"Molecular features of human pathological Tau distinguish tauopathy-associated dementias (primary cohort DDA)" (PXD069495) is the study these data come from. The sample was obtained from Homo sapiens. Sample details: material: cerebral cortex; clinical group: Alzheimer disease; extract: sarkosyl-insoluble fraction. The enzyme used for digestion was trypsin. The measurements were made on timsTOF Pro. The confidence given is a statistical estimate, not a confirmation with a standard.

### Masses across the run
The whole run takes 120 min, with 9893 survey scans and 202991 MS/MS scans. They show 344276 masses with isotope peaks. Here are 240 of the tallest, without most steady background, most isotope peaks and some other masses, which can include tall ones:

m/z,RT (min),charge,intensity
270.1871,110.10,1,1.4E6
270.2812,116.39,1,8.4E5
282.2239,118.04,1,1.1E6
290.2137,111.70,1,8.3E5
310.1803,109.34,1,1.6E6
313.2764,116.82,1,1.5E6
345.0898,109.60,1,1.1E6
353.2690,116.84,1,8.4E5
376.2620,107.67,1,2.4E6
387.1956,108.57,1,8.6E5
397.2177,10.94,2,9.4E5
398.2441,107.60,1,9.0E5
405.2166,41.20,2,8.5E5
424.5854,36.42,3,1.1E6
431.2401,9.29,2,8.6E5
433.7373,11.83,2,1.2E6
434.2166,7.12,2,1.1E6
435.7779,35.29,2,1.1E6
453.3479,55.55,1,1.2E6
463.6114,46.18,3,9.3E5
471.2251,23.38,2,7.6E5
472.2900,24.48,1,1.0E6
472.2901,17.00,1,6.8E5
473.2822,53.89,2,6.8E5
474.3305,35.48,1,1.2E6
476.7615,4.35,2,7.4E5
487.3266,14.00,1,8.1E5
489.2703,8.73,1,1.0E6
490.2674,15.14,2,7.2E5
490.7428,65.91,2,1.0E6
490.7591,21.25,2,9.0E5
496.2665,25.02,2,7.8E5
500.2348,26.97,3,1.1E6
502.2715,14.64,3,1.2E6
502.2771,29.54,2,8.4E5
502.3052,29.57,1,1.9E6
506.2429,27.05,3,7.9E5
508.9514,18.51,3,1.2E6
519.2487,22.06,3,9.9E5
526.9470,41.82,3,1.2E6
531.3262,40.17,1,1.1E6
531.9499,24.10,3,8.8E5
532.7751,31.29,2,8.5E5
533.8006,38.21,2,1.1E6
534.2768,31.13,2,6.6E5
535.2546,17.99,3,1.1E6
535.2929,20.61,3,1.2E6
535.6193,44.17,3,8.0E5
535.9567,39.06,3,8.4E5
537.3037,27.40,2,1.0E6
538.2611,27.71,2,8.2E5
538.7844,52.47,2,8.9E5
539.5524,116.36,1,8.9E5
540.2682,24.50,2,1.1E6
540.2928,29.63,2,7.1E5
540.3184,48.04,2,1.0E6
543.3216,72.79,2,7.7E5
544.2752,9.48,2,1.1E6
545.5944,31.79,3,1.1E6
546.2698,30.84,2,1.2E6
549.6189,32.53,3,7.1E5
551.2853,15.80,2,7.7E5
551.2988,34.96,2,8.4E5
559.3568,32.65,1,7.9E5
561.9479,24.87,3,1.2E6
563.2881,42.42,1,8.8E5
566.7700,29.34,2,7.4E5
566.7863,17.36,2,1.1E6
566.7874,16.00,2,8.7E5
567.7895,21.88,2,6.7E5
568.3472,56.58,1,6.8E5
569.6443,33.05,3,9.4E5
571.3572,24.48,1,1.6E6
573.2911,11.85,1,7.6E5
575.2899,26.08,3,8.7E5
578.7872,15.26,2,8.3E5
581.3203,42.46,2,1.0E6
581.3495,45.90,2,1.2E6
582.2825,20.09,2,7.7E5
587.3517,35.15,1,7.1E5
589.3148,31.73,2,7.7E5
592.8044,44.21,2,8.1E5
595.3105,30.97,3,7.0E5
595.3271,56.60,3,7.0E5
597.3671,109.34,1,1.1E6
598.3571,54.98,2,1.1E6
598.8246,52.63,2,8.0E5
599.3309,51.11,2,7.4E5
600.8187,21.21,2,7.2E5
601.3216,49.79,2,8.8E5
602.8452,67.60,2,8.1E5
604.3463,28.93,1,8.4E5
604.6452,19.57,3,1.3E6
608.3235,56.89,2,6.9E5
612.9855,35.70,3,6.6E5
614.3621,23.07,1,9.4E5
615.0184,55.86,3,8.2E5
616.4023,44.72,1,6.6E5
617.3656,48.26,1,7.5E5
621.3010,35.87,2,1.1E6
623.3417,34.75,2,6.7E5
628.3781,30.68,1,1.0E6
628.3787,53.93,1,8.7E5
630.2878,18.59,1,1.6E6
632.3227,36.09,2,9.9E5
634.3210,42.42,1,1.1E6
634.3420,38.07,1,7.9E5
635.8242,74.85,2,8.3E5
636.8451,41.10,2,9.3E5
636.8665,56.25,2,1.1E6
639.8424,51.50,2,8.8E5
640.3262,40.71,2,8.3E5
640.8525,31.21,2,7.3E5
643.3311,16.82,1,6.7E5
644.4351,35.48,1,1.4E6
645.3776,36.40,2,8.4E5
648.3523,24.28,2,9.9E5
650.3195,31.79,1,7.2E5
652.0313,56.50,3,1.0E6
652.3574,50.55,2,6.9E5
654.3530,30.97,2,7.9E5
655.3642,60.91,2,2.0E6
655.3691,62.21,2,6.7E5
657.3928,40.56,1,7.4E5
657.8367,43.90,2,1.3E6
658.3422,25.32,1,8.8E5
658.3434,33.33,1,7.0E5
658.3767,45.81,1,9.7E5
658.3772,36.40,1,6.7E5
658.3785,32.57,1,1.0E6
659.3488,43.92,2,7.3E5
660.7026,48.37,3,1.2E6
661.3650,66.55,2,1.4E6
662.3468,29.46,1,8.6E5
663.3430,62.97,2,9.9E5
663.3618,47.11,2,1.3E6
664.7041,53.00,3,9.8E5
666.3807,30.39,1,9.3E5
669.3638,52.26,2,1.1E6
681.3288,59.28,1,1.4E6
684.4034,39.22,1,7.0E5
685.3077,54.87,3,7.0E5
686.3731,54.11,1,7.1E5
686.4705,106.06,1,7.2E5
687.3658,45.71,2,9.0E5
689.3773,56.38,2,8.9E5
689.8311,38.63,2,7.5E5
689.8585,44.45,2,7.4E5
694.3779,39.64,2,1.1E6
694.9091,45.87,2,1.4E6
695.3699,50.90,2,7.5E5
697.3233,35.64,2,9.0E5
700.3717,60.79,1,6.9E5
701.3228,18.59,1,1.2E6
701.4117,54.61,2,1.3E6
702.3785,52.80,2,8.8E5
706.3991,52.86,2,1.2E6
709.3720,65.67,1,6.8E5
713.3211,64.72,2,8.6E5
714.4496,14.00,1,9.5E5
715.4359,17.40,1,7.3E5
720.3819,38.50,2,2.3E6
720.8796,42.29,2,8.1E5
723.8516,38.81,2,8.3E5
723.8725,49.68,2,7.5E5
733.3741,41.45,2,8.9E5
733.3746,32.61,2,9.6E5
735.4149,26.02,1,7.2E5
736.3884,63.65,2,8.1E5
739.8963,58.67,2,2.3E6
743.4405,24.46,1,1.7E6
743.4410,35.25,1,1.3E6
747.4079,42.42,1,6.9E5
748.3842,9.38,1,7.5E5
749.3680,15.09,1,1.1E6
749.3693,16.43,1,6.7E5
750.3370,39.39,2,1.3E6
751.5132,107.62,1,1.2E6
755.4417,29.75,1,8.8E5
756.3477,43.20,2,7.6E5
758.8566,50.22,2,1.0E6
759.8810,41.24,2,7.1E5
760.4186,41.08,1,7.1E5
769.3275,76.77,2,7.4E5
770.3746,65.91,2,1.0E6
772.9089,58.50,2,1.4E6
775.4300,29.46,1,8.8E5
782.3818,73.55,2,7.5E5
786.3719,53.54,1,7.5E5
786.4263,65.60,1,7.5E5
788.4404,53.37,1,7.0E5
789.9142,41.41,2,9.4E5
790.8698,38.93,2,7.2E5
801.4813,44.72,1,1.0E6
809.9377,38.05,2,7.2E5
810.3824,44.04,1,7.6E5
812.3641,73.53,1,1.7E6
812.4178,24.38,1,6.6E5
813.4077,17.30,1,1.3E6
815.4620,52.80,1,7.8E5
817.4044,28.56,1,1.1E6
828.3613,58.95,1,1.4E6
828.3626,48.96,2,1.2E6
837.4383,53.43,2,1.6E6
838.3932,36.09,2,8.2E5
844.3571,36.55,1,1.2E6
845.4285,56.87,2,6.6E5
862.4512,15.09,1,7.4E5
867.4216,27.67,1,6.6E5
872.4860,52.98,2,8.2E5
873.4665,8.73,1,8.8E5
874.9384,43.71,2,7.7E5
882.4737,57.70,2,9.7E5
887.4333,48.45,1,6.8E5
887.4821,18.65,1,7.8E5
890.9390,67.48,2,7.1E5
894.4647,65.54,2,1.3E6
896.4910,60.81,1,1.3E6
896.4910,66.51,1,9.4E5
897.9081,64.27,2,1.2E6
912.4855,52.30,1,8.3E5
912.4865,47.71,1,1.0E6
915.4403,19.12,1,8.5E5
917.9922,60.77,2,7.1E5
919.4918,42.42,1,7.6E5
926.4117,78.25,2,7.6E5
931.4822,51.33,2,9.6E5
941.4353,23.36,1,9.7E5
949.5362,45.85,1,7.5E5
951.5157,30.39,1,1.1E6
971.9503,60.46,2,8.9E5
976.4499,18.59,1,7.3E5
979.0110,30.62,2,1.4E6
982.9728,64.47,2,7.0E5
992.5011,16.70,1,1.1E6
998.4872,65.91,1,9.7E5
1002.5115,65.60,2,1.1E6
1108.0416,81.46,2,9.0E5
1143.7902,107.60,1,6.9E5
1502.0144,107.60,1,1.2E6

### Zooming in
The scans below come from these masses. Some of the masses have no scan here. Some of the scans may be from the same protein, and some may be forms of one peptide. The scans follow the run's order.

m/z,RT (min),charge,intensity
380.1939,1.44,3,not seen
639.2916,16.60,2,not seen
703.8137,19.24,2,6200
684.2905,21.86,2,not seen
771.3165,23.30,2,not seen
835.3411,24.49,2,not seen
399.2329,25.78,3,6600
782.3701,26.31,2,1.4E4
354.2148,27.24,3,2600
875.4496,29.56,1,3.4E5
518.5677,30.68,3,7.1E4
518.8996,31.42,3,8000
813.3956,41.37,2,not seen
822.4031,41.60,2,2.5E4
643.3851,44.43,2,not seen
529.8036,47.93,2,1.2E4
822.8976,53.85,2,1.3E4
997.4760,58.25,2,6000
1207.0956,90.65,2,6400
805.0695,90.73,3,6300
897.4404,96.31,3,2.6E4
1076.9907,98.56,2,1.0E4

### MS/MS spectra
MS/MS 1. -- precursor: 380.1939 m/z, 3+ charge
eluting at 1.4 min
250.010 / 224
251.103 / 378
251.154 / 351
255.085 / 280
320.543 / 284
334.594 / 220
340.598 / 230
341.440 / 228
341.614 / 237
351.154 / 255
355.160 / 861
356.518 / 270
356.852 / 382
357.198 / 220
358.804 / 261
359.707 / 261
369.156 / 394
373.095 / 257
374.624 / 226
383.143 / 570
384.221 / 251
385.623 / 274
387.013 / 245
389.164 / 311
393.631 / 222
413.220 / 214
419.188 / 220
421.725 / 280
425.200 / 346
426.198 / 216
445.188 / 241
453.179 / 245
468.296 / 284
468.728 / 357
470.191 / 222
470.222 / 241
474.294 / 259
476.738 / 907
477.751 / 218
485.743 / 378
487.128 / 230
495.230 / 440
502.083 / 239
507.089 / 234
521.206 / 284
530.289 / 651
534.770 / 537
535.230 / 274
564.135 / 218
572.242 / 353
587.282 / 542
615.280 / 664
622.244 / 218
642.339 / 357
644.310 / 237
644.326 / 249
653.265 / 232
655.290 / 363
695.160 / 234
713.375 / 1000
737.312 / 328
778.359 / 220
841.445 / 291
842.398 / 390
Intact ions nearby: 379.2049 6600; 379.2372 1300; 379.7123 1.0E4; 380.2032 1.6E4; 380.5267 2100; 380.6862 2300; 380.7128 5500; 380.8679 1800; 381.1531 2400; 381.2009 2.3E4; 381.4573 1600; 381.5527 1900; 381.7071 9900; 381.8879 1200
Best hit: APEQAC[Propionamide]HLAK
How sure: 98%
Source protein: 14-3-3 protein gamma (YWHAG, P61981)
Peak assignments:
356.518  y9(3+)
357.198  y6(2+)
426.198  b4
468.296  y4
476.738  y8-18(2+)
485.743  y8(2+)
642.339  y5
653.265  b6-18
713.375  y6
841.445  y7

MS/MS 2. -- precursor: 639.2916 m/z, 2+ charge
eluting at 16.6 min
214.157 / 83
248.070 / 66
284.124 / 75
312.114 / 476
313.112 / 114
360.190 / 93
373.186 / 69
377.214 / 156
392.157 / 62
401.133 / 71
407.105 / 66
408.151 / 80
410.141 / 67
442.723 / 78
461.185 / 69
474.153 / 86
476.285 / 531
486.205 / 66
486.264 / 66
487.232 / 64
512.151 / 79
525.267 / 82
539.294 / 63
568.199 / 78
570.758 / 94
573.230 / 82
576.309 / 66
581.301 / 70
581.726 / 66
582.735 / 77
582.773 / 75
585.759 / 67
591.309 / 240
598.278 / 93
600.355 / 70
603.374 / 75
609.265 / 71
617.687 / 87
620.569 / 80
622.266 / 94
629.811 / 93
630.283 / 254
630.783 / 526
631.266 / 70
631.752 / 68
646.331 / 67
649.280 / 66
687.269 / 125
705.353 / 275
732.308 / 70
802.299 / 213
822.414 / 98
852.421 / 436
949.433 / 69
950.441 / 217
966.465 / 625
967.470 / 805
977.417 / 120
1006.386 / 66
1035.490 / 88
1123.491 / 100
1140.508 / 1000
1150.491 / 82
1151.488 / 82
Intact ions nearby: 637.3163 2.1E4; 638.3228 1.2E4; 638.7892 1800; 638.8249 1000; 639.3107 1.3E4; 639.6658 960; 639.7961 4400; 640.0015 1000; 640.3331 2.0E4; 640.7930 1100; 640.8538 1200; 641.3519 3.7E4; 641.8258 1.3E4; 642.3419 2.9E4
Best hit: HC[Propionamide]NFNDVTTR
How sure: 99%
Source protein: CD59 glycoprotein (CD59, P13987)
Peak assignments:
312.114  b2
360.190  y3-17
377.214  y3
408.151  b3-18
476.285  y4
570.758  y9(2+)
573.230  b4
591.309  y5
630.283  prec-18(2+)
630.783  prec-17(2+)
687.269  b5
705.353  y6
802.299  b6
852.421  y7
949.433  y8-17
966.465  y8
1123.491  y9-17
1140.508  y9

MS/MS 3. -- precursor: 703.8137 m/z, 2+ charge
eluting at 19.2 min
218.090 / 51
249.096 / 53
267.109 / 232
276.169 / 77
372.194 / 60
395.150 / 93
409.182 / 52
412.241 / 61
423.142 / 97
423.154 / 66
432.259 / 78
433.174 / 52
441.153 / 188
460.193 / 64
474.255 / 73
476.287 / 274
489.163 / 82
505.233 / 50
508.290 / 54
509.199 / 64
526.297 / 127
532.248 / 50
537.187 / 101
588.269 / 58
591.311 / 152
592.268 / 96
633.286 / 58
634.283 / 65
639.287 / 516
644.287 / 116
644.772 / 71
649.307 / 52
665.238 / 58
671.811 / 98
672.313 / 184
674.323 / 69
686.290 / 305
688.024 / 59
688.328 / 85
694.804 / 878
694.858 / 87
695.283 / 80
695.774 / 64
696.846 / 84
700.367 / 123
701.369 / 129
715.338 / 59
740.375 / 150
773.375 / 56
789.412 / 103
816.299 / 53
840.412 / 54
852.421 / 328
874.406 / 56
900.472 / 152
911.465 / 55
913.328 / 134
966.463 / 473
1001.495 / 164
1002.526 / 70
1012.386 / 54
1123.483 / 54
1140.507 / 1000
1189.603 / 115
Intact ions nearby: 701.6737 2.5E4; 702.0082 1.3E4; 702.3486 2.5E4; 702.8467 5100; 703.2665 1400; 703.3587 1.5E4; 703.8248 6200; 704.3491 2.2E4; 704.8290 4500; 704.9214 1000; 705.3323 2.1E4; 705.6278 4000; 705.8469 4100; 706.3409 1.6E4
Compared with scan 2, this peptide measures about 129.04 Da heavier. The peaks in common include scan 2's y4, y5, y7, y8 and y9. Moved by the same mass: scan 2's b2 to 441.153 (b3 here), b5 to 816.299 (b6 here).
Best hit: EHC[Propionamide]NFNDVTTR
How sure: 99%
Source protein: CD59 glycoprotein (CD59, P13987)
Peak assignments:
249.096  b2-18
267.109  b2
276.169  y2
423.142  b3-18
441.153  b3
476.287  y4
537.187  b4-18
591.311  y5
639.287  y10(2+)
688.328  y6-17
694.804  prec-18(2+)
816.299  b6
852.421  y7
913.328  b7-18
966.463  y8
1012.386  b8-18
1123.483  y9-17
1140.507  y9

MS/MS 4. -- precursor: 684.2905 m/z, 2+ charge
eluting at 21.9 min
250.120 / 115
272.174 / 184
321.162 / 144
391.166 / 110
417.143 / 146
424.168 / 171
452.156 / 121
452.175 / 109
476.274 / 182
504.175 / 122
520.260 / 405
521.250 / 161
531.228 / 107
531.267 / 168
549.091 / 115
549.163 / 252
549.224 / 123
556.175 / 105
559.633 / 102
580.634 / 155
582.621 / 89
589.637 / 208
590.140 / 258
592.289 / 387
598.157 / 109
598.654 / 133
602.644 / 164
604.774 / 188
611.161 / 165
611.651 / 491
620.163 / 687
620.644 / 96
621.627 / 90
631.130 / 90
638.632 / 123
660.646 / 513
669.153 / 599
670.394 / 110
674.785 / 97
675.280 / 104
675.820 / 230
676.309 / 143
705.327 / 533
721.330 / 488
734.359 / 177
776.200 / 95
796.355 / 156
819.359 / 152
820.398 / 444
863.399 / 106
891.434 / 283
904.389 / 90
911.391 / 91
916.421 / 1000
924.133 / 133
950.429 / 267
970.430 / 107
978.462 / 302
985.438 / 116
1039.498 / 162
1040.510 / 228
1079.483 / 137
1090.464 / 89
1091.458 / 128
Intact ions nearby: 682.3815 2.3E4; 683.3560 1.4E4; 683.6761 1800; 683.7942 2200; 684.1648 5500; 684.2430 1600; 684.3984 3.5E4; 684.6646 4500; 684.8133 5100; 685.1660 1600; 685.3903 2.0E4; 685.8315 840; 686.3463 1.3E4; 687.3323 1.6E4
Best hit: YNC[Propionamide]PNPTADC[Propionamide]K
How sure: 99%
Source protein: CD59 glycoprotein (CD59, P13987)
Peak assignments:
250.120  a2
321.162  y2
424.168  a3
452.156  b3
675.280  prec-18(2+)
705.327  y6
819.359  y7
916.421  y8
1090.464  y9

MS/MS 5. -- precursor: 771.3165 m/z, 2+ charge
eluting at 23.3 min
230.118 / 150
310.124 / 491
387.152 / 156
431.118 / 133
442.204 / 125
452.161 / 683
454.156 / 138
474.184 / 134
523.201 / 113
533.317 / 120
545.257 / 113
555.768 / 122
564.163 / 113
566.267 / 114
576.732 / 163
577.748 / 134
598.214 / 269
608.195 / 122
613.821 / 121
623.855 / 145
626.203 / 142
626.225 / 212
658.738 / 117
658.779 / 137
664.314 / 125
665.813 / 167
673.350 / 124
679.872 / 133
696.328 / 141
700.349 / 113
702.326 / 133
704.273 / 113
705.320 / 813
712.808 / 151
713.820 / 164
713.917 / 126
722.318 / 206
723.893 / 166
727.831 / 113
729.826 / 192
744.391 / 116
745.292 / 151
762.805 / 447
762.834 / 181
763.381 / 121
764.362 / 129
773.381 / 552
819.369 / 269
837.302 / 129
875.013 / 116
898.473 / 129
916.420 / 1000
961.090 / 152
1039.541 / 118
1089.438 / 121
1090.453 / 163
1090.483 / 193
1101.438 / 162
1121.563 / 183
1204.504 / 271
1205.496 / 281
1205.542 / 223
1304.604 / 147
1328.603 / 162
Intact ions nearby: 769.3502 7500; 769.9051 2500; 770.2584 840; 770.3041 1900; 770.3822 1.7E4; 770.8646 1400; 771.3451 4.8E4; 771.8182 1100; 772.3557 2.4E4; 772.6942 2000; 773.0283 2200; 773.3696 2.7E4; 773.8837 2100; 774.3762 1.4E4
Compared with scan 4, this peptide measures about 174.05 Da heavier. Shared peaks include that scan's y6, y7, y8 and y9. Moved by the same mass: scan 4's b3 to 626.203 (b4 here).
Best hit: C[Propionamide]YNC[Propionamide]PNPTADC[Propionamide]K
How sure: 85%
Other possibilities: another sequence or form (15%)
Source protein: CD59 glycoprotein (CD59, P13987)
Peak assignments:
310.124  a2
452.161  b3
598.214  a4
608.195  b4-18
626.203  b4
705.320  y6
762.805  prec-17(2+)
819.369  y7
837.302  b6
916.420  y8
1090.453  y9
1204.504  y10
1205.496  y10 13C

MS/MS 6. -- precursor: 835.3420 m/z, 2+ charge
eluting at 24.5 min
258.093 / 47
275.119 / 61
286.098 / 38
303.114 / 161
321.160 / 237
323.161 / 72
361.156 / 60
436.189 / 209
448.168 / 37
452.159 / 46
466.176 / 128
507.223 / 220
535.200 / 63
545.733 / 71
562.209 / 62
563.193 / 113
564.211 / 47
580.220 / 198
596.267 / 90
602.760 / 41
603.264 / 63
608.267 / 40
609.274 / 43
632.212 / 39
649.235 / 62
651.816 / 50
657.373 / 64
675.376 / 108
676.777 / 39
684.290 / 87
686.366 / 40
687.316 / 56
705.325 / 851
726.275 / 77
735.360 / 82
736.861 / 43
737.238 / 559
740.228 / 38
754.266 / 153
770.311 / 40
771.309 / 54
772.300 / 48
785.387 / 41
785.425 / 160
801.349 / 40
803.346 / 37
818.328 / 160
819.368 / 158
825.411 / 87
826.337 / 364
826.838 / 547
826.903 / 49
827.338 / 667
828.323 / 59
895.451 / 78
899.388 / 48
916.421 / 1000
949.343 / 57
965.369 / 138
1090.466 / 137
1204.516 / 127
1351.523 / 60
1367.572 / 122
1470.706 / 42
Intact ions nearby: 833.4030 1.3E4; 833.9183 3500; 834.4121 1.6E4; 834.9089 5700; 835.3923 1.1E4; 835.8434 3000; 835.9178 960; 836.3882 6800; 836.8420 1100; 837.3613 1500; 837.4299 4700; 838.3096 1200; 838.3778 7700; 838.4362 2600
Relative to scan 5, this peptide measures about 128.05 Da heavier. Shared peaks include scan 5's y6, y7, y8, y9 and y10. Moved by the same mass: that scan's b3 to 580.220 (b4 here), b4 to 754.266 (b5 here), b6 to 965.369 (b7 here).
Best hit: QC[Propionamide]YNC[Propionamide]PNPTADC[Propionamide]K
How sure: 99%
Source protein: CD59 glycoprotein (CD59, P13987)
Peak assignments:
275.119  a2
303.114  b2
321.160  y2
436.189  y3
448.168  b3-18
452.159  int(C[Propionamide]YN)
466.176  b3
507.223  y4
545.733  y9(2+)
562.209  b4-18
563.193  b4-17
580.220  b4
596.267  int(PNPTAD)
602.760  y10(2+)
608.267  y5
684.290  y11(2+)
687.316  y6-18
705.325  y6
726.275  a5
737.238  b5-17
754.266  b5
771.309  y12(2+)
801.349  y7-18
819.368  y7
826.337  prec-18(2+)
826.838  prec-17(2+)
827.338  prec-17(2+) 13C
899.388  y8-17
916.421  y8
965.369  b7
1090.466  y9
1204.516  y10
1367.572  y11

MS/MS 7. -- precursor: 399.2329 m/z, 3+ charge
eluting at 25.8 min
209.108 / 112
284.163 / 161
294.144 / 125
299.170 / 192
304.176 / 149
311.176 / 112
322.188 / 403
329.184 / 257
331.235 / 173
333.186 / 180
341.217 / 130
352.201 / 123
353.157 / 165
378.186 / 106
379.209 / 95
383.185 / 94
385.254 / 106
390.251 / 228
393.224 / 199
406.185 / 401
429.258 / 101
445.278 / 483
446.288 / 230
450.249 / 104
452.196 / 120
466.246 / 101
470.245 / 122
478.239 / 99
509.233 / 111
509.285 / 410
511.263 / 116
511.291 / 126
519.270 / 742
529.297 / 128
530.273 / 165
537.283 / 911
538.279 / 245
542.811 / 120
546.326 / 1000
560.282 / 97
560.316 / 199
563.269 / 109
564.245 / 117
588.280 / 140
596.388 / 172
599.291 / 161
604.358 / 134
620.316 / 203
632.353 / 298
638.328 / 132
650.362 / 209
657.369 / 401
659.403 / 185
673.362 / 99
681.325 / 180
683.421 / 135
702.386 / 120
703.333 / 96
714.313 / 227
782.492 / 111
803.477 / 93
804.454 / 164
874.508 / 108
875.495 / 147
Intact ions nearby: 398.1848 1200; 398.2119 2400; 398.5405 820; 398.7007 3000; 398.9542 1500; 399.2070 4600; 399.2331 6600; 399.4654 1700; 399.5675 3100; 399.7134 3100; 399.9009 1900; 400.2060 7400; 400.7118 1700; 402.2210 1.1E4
Best hit: IAHAGSLTNLAK
How sure: 99%
Source protein: Nucleolar protein 56 (NOP56, O00567)
Peak assignments:
299.170  int(NLA)
304.176  b3-18
322.188  b3
329.184  int(LTN)
331.235  y3
353.157  int(HAGS)
393.224  b4
445.278  y4
450.249  b5
509.285  a6
519.270  b6-18
529.297  y5-17
537.283  b6
546.326  y5
632.353  b7-18
650.362  b7
659.403  y6
803.477  y8
874.508  y9

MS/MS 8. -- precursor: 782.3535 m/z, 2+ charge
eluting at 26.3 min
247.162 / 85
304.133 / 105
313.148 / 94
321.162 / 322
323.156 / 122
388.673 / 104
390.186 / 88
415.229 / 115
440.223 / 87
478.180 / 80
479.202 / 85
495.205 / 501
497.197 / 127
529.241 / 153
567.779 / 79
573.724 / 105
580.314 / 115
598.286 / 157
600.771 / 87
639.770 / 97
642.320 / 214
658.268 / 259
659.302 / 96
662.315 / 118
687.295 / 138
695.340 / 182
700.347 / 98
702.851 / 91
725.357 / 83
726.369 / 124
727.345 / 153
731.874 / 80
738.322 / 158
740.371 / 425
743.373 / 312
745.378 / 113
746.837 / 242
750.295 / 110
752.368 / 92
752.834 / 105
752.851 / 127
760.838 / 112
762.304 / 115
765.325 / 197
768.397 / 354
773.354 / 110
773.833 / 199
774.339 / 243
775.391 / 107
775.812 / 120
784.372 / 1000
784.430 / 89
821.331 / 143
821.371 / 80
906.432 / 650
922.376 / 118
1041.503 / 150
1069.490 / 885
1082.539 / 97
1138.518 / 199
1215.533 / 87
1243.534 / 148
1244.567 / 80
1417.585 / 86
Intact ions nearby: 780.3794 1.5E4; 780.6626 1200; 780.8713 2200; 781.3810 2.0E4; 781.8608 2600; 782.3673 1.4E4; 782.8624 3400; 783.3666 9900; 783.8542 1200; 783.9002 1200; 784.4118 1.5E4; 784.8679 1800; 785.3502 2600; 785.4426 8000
Best hit: RENELTYYC[Propionamide]C[Propionamide]K
How sure: 99%
Source protein: CD59 glycoprotein (CD59, P13987)
Peak assignments:
304.133  y2-17
313.148  b5-17(2+)
321.162  y2
478.180  y3-17
495.205  y3
529.241  b4
639.770  y9(2+)
642.320  b5
658.268  y4
725.357  b6-18
743.373  b6
773.354  prec-18(2+)
773.833  prec-17(2+)
774.339  prec-17(2+) 13C
821.331  y5
906.432  b7
922.376  y6
1041.503  a8
1069.490  b8
1243.534  b9
1417.585  b10

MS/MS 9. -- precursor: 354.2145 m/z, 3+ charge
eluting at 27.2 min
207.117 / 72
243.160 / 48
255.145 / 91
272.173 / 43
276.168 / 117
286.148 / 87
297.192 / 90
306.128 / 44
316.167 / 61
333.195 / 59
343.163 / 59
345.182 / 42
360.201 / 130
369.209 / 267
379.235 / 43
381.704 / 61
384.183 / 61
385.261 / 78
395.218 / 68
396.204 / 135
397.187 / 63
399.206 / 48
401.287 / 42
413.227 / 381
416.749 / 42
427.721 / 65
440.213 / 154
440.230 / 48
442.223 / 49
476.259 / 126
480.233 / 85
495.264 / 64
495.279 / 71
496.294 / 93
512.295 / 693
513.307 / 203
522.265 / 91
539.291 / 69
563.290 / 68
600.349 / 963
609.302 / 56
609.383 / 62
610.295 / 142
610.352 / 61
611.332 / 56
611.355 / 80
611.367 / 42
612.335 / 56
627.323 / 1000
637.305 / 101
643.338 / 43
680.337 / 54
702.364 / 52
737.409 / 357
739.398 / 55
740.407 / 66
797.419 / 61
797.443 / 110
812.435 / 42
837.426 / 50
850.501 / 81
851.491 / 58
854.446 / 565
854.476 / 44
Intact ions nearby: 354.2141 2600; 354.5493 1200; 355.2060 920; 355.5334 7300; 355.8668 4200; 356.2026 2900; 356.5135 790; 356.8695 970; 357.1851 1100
Best hit: LPLHSQIPR
How sure: 99%
Source protein: ATP-dependent RNA helicase A (DHX9, Q08211)
Peak assignments:
255.145  y2-17
272.173  y2
360.201  y6-18(2+)
369.209  y6(2+)
385.261  y3
416.749  y7-18(2+)
496.294  y4-17
513.307  y4
600.349  y5
737.409  y6
850.501  y7

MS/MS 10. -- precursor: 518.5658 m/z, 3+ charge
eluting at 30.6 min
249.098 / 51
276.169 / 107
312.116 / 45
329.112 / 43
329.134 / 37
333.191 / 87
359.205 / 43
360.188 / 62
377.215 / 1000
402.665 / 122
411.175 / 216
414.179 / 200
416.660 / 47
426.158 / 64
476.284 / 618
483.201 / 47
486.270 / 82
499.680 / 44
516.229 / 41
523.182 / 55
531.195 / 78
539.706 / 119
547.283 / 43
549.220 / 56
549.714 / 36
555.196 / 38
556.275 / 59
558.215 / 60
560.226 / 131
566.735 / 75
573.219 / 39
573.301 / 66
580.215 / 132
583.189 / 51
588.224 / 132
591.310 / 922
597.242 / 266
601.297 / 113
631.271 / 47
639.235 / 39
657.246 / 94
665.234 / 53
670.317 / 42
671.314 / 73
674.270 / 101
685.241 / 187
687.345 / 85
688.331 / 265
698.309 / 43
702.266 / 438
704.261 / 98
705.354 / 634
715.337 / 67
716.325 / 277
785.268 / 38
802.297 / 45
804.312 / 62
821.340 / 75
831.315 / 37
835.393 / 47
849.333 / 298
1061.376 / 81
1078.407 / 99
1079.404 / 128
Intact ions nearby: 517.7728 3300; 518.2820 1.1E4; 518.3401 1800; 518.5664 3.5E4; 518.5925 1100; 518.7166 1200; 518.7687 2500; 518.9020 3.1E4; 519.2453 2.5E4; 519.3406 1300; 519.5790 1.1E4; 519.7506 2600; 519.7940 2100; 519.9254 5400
Compared with scan 3, this peptide measures about 147.06 Da heavier. Recurring here: scan 3's y2, y4 and y5. Moved by the same mass: that scan's b2 to 414.179 (b3 here), b3 to 588.224 (b4 here).
Best hit: FEHC[Propionamide]NFNDVTTR
How sure: 99%
Source protein: CD59 glycoprotein (CD59, P13987)
Peak assignments:
276.169  y2
312.116  int(HC[Propionamide])
359.205  y3-18
360.188  y3-17
377.215  y3
414.179  b3
416.660  b6-17(2+)
426.158  int(HC[Propionamide]N)
476.284  y4
531.195  b8-17(2+)
539.706  b8(2+)
555.196  int(EHC[Propionamide]N)
560.226  a4
573.301  y5-18
588.224  b4
591.310  y5
674.270  a5
685.241  b5-17
687.345  y6-18
688.331  y6-17
702.266  b5
705.354  y6
821.340  a6
835.393  y7-17
849.333  b6
1061.376  b8-17
1078.407  b8
1079.404  b8 13C

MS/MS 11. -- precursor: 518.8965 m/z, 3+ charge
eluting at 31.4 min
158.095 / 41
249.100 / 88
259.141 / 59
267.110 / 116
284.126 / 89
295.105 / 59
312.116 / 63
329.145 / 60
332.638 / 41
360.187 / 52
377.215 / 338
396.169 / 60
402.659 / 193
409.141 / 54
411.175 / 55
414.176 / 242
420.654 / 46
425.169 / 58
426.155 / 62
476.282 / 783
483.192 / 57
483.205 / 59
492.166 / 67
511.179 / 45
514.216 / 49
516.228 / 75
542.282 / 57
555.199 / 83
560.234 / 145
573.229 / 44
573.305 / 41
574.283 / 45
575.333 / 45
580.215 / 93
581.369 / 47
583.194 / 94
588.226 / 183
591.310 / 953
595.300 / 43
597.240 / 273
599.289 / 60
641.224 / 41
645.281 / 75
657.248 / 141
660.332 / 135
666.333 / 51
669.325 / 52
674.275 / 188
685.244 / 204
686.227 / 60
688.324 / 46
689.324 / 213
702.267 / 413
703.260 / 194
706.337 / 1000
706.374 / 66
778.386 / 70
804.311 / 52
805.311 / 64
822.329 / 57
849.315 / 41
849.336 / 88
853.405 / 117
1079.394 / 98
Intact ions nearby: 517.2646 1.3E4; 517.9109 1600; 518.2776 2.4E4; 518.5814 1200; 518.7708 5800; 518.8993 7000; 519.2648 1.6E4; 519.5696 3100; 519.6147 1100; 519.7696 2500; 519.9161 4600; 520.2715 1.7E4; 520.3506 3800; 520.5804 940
Against scan 10, this peptide measures about 0.99 Da heavier. Recurring here: that scan's b3, b4, b5, b6, y3, y4 and y5. Moved by the same mass: that scan's b8 to 1079.394, y6 to 706.337.
Best hit: FEHC[Propionamide]NFN[Deamidated]DVTTR
How sure: 99%
Source protein: CD59 glycoprotein (CD59, P13987)
Peak assignments:
158.095  y1-17
249.100  int(EH-18)
259.141  y2-17
267.110  int(EH)
360.187  y3-17
377.215  y3
396.169  b3-18
414.176  b3
425.169  b6(2+)
426.155  int(HC[Propionamide]N)
476.282  y4
555.199  int(EHC[Propionamide]N)
573.305  y5-18
574.283  y5-17
588.226  b4
591.310  y5
674.275  a5
685.244  b5-17
688.324  y6-18
702.267  b5
706.337  y6
849.336  b6
853.405  y7
1079.394  b8

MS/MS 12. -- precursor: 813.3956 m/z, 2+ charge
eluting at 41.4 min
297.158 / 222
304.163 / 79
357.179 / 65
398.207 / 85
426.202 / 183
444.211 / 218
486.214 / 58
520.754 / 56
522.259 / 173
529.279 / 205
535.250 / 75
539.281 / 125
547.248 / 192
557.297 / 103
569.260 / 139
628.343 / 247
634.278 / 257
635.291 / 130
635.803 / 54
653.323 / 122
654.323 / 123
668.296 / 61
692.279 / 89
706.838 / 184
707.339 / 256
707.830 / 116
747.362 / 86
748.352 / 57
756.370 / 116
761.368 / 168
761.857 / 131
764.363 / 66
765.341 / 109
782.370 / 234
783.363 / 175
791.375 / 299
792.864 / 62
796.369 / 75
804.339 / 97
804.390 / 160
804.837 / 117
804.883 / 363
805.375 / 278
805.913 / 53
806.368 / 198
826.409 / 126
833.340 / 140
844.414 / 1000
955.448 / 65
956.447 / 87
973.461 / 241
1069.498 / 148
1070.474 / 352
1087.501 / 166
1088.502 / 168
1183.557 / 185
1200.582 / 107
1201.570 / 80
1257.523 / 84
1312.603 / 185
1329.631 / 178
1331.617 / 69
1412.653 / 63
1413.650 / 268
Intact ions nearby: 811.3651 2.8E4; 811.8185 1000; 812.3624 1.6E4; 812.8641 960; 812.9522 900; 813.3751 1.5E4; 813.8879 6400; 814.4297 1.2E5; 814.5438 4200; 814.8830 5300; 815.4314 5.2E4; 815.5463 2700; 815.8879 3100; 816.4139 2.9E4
Best hit: NVT[Dehydrated]ELNEPLSNEER
How sure: 85%
Other possibilities: another sequence or form (15%)
Source protein: 14-3-3 protein gamma (YWHAG, P61981)
Peak assignments:
297.158  b3
304.163  y2
357.179  int(ELN)
426.202  b4
444.211  int(LSNE)
522.259  b5-17
535.250  y9-18(2+)
539.281  b5
547.248  y4
634.278  y5
653.323  b6
706.838  y12(2+)
707.339  y12(2+) 13C
747.362  y6
756.370  y13(2+)
764.363  b7-18
765.341  b7-17
782.370  b7
804.390  prec-18(2+)
804.883  prec-17(2+)
826.409  y7-18
844.414  y7
955.448  y8-18
956.447  y8-17
973.461  y8
1069.498  y9-18
1070.474  y9-17
1087.501  y9
1088.502  y9 13C
1183.557  y10-17
1200.582  y10
1312.603  y11-17
1329.631  y11
1412.653  y12

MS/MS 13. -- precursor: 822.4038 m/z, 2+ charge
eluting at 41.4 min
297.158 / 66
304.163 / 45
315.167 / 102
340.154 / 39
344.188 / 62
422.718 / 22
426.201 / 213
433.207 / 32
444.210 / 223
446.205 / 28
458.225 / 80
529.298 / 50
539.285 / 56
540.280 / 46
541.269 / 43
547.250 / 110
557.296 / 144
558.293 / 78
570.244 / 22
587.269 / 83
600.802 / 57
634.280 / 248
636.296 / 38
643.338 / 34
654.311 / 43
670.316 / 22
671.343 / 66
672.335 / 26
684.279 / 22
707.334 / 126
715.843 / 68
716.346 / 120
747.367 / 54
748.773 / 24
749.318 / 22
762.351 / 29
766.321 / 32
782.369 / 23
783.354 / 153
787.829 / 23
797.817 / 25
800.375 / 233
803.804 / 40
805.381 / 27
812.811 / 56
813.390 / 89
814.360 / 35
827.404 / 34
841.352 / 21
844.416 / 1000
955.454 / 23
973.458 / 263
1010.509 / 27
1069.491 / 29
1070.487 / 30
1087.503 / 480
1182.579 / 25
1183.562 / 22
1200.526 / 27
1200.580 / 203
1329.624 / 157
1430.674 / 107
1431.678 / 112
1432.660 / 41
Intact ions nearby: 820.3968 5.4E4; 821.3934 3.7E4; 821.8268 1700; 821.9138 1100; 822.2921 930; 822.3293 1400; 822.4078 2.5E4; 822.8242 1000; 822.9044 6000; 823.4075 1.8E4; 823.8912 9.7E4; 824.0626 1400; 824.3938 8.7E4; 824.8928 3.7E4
Compared with scan 12, this peptide measures about 18.02 Da heavier. The peaks in common include scan 12's y4, y5, y6, y7, y8, y9, y10 and y11. Moved by the same mass: scan 12's b3 to 315.167, b4 to 444.210, b5 to 557.296, b6 to 671.343, b7 to 800.375.
Best hit: NVTELNEPLSNEER
How sure: 99%
Source protein: 14-3-3 protein gamma (YWHAG, P61981)
Peak assignments:
297.158  b3-18
304.163  y2
315.167  b3
422.718  y7(2+)
426.201  b4-18
433.207  y3
444.210  b4
458.225  int(TELN)
529.298  a5
539.285  b5-18
547.250  y4
557.296  b5
600.802  y10(2+)
634.280  y5
643.338  a6
654.311  b6-17
671.343  b6
707.334  y12-17(2+)
715.843  y12(2+)
747.367  y6
782.369  b7-18
783.354  b7-17
800.375  b7
813.390  prec-18(2+)
827.404  y7-17
844.416  y7
955.454  y8-18
973.458  y8
1010.509  b9
1069.491  y9-18
1070.487  y9-17
1087.503  y9
1182.579  y10-18
1183.562  y10-17
1200.580  y10
1329.624  y11
1430.674  y12
1431.678  y12 13C

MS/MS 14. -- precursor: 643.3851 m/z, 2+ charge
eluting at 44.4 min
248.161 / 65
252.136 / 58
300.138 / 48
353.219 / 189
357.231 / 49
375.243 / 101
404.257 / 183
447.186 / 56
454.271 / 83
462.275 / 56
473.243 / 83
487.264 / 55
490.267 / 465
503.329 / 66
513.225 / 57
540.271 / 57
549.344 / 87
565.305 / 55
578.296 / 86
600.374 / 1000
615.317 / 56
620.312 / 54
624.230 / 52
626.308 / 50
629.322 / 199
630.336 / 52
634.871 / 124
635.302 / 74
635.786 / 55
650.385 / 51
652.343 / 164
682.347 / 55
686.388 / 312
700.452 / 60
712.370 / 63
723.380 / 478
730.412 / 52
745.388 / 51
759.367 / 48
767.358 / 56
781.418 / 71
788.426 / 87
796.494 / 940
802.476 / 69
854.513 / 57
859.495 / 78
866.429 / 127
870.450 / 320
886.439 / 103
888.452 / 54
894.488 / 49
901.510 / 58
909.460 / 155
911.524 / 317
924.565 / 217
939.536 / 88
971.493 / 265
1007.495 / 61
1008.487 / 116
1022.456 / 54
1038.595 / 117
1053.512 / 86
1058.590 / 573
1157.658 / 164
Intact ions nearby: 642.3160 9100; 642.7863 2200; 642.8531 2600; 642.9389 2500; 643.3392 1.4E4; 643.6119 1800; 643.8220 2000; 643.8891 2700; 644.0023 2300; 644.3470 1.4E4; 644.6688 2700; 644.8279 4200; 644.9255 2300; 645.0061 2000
Best hit: KVFDPVPVGVTK
How sure: 99%
Source protein: ATP-dependent RNA helicase A (DHX9, Q08211)
Peak assignments:
248.161  y2
353.219  int(VPVG)
357.231  b3-18
375.243  b3
454.271  int(PVGVT)
462.275  a4
473.243  b4-17
490.267  b4
549.344  int(PVPVGV)
600.374  y6
634.871  prec-17(2+)
686.388  b6
796.494  y8
894.488  y9-17
911.524  y9
939.536  b9
1038.595  b10
1058.590  y10
1157.658  y11

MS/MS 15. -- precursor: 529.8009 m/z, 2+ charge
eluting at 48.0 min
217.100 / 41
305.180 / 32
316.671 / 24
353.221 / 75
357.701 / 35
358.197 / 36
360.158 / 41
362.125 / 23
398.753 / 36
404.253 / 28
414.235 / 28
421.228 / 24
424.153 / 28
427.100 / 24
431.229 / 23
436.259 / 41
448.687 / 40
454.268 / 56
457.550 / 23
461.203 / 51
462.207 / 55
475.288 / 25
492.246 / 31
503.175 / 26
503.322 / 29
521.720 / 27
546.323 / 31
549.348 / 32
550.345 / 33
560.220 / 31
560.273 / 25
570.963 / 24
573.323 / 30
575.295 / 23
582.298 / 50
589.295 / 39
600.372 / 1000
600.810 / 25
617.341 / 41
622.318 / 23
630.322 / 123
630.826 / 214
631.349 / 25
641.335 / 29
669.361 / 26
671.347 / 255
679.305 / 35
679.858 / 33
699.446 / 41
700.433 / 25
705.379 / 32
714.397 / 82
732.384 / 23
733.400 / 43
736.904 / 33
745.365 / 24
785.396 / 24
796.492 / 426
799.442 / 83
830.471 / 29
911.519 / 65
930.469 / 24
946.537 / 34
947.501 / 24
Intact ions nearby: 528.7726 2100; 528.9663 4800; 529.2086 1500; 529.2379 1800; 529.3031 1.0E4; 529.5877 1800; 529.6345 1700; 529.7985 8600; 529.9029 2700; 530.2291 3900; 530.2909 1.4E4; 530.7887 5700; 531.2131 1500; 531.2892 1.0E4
Compared with scan 14, this peptide measures about 227.17 Da lighter. Shared peaks include scan 14's y6, y8 and y9.
Best hit: FDPVPVGVTK
How sure: 99%
Source protein: ATP-dependent RNA helicase A (DHX9, Q08211)
Peak assignments:
353.221  int(VPVG)
360.158  b3
398.753  y8(2+)
404.253  y4
454.268  int(PVGVT)
503.322  y5
600.372  y6
699.446  y7
796.492  y8
911.519  y9

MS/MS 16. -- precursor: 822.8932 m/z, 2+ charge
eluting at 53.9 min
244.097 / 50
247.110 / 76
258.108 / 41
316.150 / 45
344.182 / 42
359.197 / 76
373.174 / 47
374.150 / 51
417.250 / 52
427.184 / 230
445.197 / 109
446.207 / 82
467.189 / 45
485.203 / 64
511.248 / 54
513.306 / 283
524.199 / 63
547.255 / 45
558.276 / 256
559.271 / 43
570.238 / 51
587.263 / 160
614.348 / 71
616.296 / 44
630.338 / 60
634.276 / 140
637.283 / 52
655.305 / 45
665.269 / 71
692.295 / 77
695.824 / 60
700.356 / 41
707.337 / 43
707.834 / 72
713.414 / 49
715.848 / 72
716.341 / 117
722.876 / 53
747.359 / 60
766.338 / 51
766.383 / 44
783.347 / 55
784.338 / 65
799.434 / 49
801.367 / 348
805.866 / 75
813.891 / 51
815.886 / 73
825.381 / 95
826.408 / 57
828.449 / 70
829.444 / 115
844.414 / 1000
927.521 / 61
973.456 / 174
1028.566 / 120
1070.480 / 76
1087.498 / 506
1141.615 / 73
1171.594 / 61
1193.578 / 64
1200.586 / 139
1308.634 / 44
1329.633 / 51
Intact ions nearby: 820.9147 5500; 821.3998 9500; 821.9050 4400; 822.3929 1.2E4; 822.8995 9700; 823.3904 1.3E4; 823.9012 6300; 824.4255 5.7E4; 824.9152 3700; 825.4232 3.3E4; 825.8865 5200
Against scan 13, this peptide measures about 0.98 Da heavier. Shared peaks include scan 13's y5, y6, y7, y8, y9, y10, y11 and y12(2+). Moved by the same mass: that scan's b3 to 316.150, b4 to 445.197, b5 to 558.276, b7 to 801.367.
Best hit: N[Deamidated]VTELNEPLSNEER
How sure: 95%
Source protein: 14-3-3 protein gamma (YWHAG, P61981)
Peak assignments:
316.150  b3
344.182  int(TEL)
427.184  b4-18
445.197  b4
547.255  y4
558.276  b5
634.276  y5
655.305  b6-17
707.337  y12-17(2+)
707.834  y12-17(2+) 13C
715.848  y12(2+)
747.359  y6
783.347  b7-18
784.338  b7-17
801.367  b7
813.891  prec-18(2+)
826.408  y7-18
844.414  y7
973.456  y8
1070.480  y9-17
1087.498  y9
1200.586  y10
1329.633  y11

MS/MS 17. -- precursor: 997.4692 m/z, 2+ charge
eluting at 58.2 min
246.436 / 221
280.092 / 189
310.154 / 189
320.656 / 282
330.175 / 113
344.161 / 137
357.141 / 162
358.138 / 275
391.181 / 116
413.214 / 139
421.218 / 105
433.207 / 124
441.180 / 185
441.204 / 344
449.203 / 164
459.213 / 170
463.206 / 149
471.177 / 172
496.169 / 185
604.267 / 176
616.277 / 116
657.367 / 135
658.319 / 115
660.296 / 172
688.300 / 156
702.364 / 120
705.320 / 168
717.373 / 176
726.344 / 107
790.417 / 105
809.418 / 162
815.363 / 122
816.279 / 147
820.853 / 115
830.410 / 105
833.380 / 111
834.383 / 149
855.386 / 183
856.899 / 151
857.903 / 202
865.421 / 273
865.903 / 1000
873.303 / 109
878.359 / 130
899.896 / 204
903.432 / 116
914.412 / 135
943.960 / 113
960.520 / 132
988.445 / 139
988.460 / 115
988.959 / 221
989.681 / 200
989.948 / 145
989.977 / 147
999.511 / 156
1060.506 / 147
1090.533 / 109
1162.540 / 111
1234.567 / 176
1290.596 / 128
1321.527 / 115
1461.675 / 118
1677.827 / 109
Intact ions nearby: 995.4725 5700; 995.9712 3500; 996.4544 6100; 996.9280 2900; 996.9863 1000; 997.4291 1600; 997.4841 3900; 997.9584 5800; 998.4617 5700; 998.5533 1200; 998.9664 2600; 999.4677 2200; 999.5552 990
Best hit: no reliable match

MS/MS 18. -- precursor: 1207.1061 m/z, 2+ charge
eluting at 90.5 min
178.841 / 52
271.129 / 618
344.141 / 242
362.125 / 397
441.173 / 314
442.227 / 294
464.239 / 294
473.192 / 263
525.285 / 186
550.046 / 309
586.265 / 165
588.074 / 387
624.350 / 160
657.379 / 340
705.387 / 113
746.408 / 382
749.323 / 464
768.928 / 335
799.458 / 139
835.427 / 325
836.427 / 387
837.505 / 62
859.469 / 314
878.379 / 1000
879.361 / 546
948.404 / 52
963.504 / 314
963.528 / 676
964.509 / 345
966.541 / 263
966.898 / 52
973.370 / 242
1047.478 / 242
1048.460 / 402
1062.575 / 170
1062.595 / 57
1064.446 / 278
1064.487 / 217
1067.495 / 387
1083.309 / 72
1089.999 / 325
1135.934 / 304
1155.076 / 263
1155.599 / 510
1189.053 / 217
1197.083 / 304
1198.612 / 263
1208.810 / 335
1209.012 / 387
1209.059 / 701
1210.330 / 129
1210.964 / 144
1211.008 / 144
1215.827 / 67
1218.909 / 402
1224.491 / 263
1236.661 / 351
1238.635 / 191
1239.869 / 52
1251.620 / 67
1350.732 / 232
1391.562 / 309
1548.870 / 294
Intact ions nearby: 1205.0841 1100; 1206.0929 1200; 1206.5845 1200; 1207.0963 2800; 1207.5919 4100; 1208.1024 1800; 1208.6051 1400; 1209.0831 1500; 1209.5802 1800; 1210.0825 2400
Best hit: [Acetyl]-ATELEYESVLC[Propionamide]VKPDVSVYR
How sure: 90%
Source protein: Adaptin ear-binding coat-associated protein 1 (NECAP1, Q8NC96)
Peak assignments:
344.141  b3
586.265  b5
749.323  b6
835.427  y7
878.379  b7
963.528  y8
1062.595  y9
1064.487  b9
1198.612  prec-17(2+)
1236.661  y10

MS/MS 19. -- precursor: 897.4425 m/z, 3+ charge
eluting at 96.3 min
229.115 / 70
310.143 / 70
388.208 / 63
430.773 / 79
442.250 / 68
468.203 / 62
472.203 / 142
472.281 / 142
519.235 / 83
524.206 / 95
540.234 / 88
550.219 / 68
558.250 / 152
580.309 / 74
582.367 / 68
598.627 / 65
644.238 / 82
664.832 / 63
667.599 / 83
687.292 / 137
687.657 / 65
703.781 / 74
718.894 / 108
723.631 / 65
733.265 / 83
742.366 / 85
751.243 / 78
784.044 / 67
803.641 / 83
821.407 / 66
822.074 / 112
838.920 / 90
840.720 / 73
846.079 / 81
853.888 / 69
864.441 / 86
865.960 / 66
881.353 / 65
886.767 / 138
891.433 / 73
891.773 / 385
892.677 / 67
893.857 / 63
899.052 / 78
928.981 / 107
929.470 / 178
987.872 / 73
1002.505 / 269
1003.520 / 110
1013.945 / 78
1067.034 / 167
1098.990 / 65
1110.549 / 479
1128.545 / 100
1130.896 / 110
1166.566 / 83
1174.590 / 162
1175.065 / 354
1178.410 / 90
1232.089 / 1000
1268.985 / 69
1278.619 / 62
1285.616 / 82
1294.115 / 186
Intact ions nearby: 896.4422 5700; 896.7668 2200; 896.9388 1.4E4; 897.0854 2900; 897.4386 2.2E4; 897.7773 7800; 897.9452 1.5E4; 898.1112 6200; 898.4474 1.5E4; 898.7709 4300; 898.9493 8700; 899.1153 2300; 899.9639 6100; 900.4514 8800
Best hit: NIDQSEFEGFSFVNSEFLKPEVK
How sure: 90%
Source protein: Isoform Beta-II of Protein kinase C beta type (PRKCB, P05771-2)
Peak assignments:
430.773  y7(2+)
472.281  y4
540.234  b5-18
558.250  b5
582.367  y5-18
687.292  b6
718.894  y12(2+)
864.441  y15(2+)
891.433  prec-18(3+)
891.773  prec-17(3+)
928.981  y16(2+)
1002.505  y17(2+)
1067.034  y18(2+)
1110.549  y19(2+)
1174.590  y20(2+)
1232.089  y21(2+)

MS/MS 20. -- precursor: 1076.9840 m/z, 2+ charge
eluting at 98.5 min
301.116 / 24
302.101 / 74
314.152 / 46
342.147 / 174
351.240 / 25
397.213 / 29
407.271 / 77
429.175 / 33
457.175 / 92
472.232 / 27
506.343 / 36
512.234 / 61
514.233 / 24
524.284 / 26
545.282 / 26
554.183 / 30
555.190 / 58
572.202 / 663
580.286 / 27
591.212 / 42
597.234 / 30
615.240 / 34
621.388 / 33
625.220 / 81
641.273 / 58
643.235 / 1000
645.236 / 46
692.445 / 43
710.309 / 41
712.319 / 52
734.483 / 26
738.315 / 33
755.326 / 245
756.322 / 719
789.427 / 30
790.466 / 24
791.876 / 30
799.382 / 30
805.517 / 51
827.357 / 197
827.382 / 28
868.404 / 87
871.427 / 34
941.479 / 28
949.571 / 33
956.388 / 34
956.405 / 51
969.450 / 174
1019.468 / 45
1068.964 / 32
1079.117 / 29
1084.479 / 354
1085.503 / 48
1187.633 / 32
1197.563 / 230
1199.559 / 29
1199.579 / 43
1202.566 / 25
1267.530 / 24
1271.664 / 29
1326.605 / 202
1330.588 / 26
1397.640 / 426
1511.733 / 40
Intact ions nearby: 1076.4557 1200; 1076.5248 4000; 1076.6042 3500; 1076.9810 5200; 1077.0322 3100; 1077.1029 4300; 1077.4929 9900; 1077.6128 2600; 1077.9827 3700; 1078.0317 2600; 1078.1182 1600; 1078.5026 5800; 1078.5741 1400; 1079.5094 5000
Best hit: TAFDDAIAELDTLNEDSYK with a sodium ion in place of a proton (+21.982 Da) (unlocalised)
How sure: 90%
Source protein: 14-3-3 protein gamma (YWHAG, P61981)
Peak assignments:
397.213  y3
429.175  a4
457.175  b4
512.234  y4
554.183  b5-18
572.202  b5
615.240  a6
625.220  b6-18
641.273  y5
643.235  b6
738.315  b7-18
755.326  y6
756.322  b7
827.357  b8
868.404  y7
956.405  b9
969.450  y8
1084.479  y9
1197.563  y10
1267.530  b12-18
1326.605  y11
1397.640  y12

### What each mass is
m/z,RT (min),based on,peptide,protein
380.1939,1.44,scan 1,APEQAC[Propionamide]HLAK,YWHAG
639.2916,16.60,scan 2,HC[Propionamide]NFNDVTTR,CD59
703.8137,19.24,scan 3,EHC[Propionamide]NFNDVTTR,CD59
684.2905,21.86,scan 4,YNC[Propionamide]PNPTADC[Propionamide]K,CD59
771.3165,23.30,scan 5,C[Propionamide]YNC[Propionamide]PNPTADC[Propionamide]K,CD59
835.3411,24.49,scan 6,QC[Propionamide]YNC[Propionamide]PNPTADC[Propionamide]K,CD59
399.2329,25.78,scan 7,IAHAGSLTNLAK,NOP56
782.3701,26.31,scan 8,RENELTYYC[Propionamide]C[Propionamide]K,CD59
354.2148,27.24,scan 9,LPLHSQIPR,DHX9
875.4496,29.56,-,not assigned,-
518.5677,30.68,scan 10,FEHC[Propionamide]NFNDVTTR,CD59
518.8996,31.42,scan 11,FEHC[Propionamide]NFN[Deamidated]DVTTR,CD59
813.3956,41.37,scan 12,NVT[Dehydrated]ELNEPLSNEER,YWHAG
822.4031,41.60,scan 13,NVTELNEPLSNEER,YWHAG
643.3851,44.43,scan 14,KVFDPVPVGVTK,DHX9
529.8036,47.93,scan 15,FDPVPVGVTK,DHX9
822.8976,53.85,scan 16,N[Deamidated]VTELNEPLSNEER,YWHAG
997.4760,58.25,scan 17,not assigned,-
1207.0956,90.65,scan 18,[Acetyl]-ATELEYESVLC[Propionamide]VKPDVSVYR,NECAP1
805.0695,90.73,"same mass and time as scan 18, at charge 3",[Acetyl]-ATELEYESVLC[Propionamide]VKPDVSVYR,NECAP1
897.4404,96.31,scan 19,NIDQSEFEGFSFVNSEFLKPEVK,PRKCB
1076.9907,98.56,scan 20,"TAFDDAIAELDTLNEDSYK and a sodium ion in place of a proton (+21.982 Da), position not fixed by the fragments",YWHAG

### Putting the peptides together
- Scans 1, 12, 13, 16 and 20: 3 peptides of 14-3-3 protein gamma (YWHAG, P61981). These scans cover residues 29-42 and 189-217 of its 247 residues.
- Scans 2, 3, 4, 5, 6, 8, 10 and 11: 7 peptides of CD59 glycoprotein (CD59, P13987). These scans cover residues 27-39, 67-78 and 80-90 of its 128 residues.
- Scans 9, 14 and 15: 3 peptides of ATP-dependent RNA helicase A (DHX9, Q08211). These scans cover residues 684-692 and 697-708 of its 1270 residues.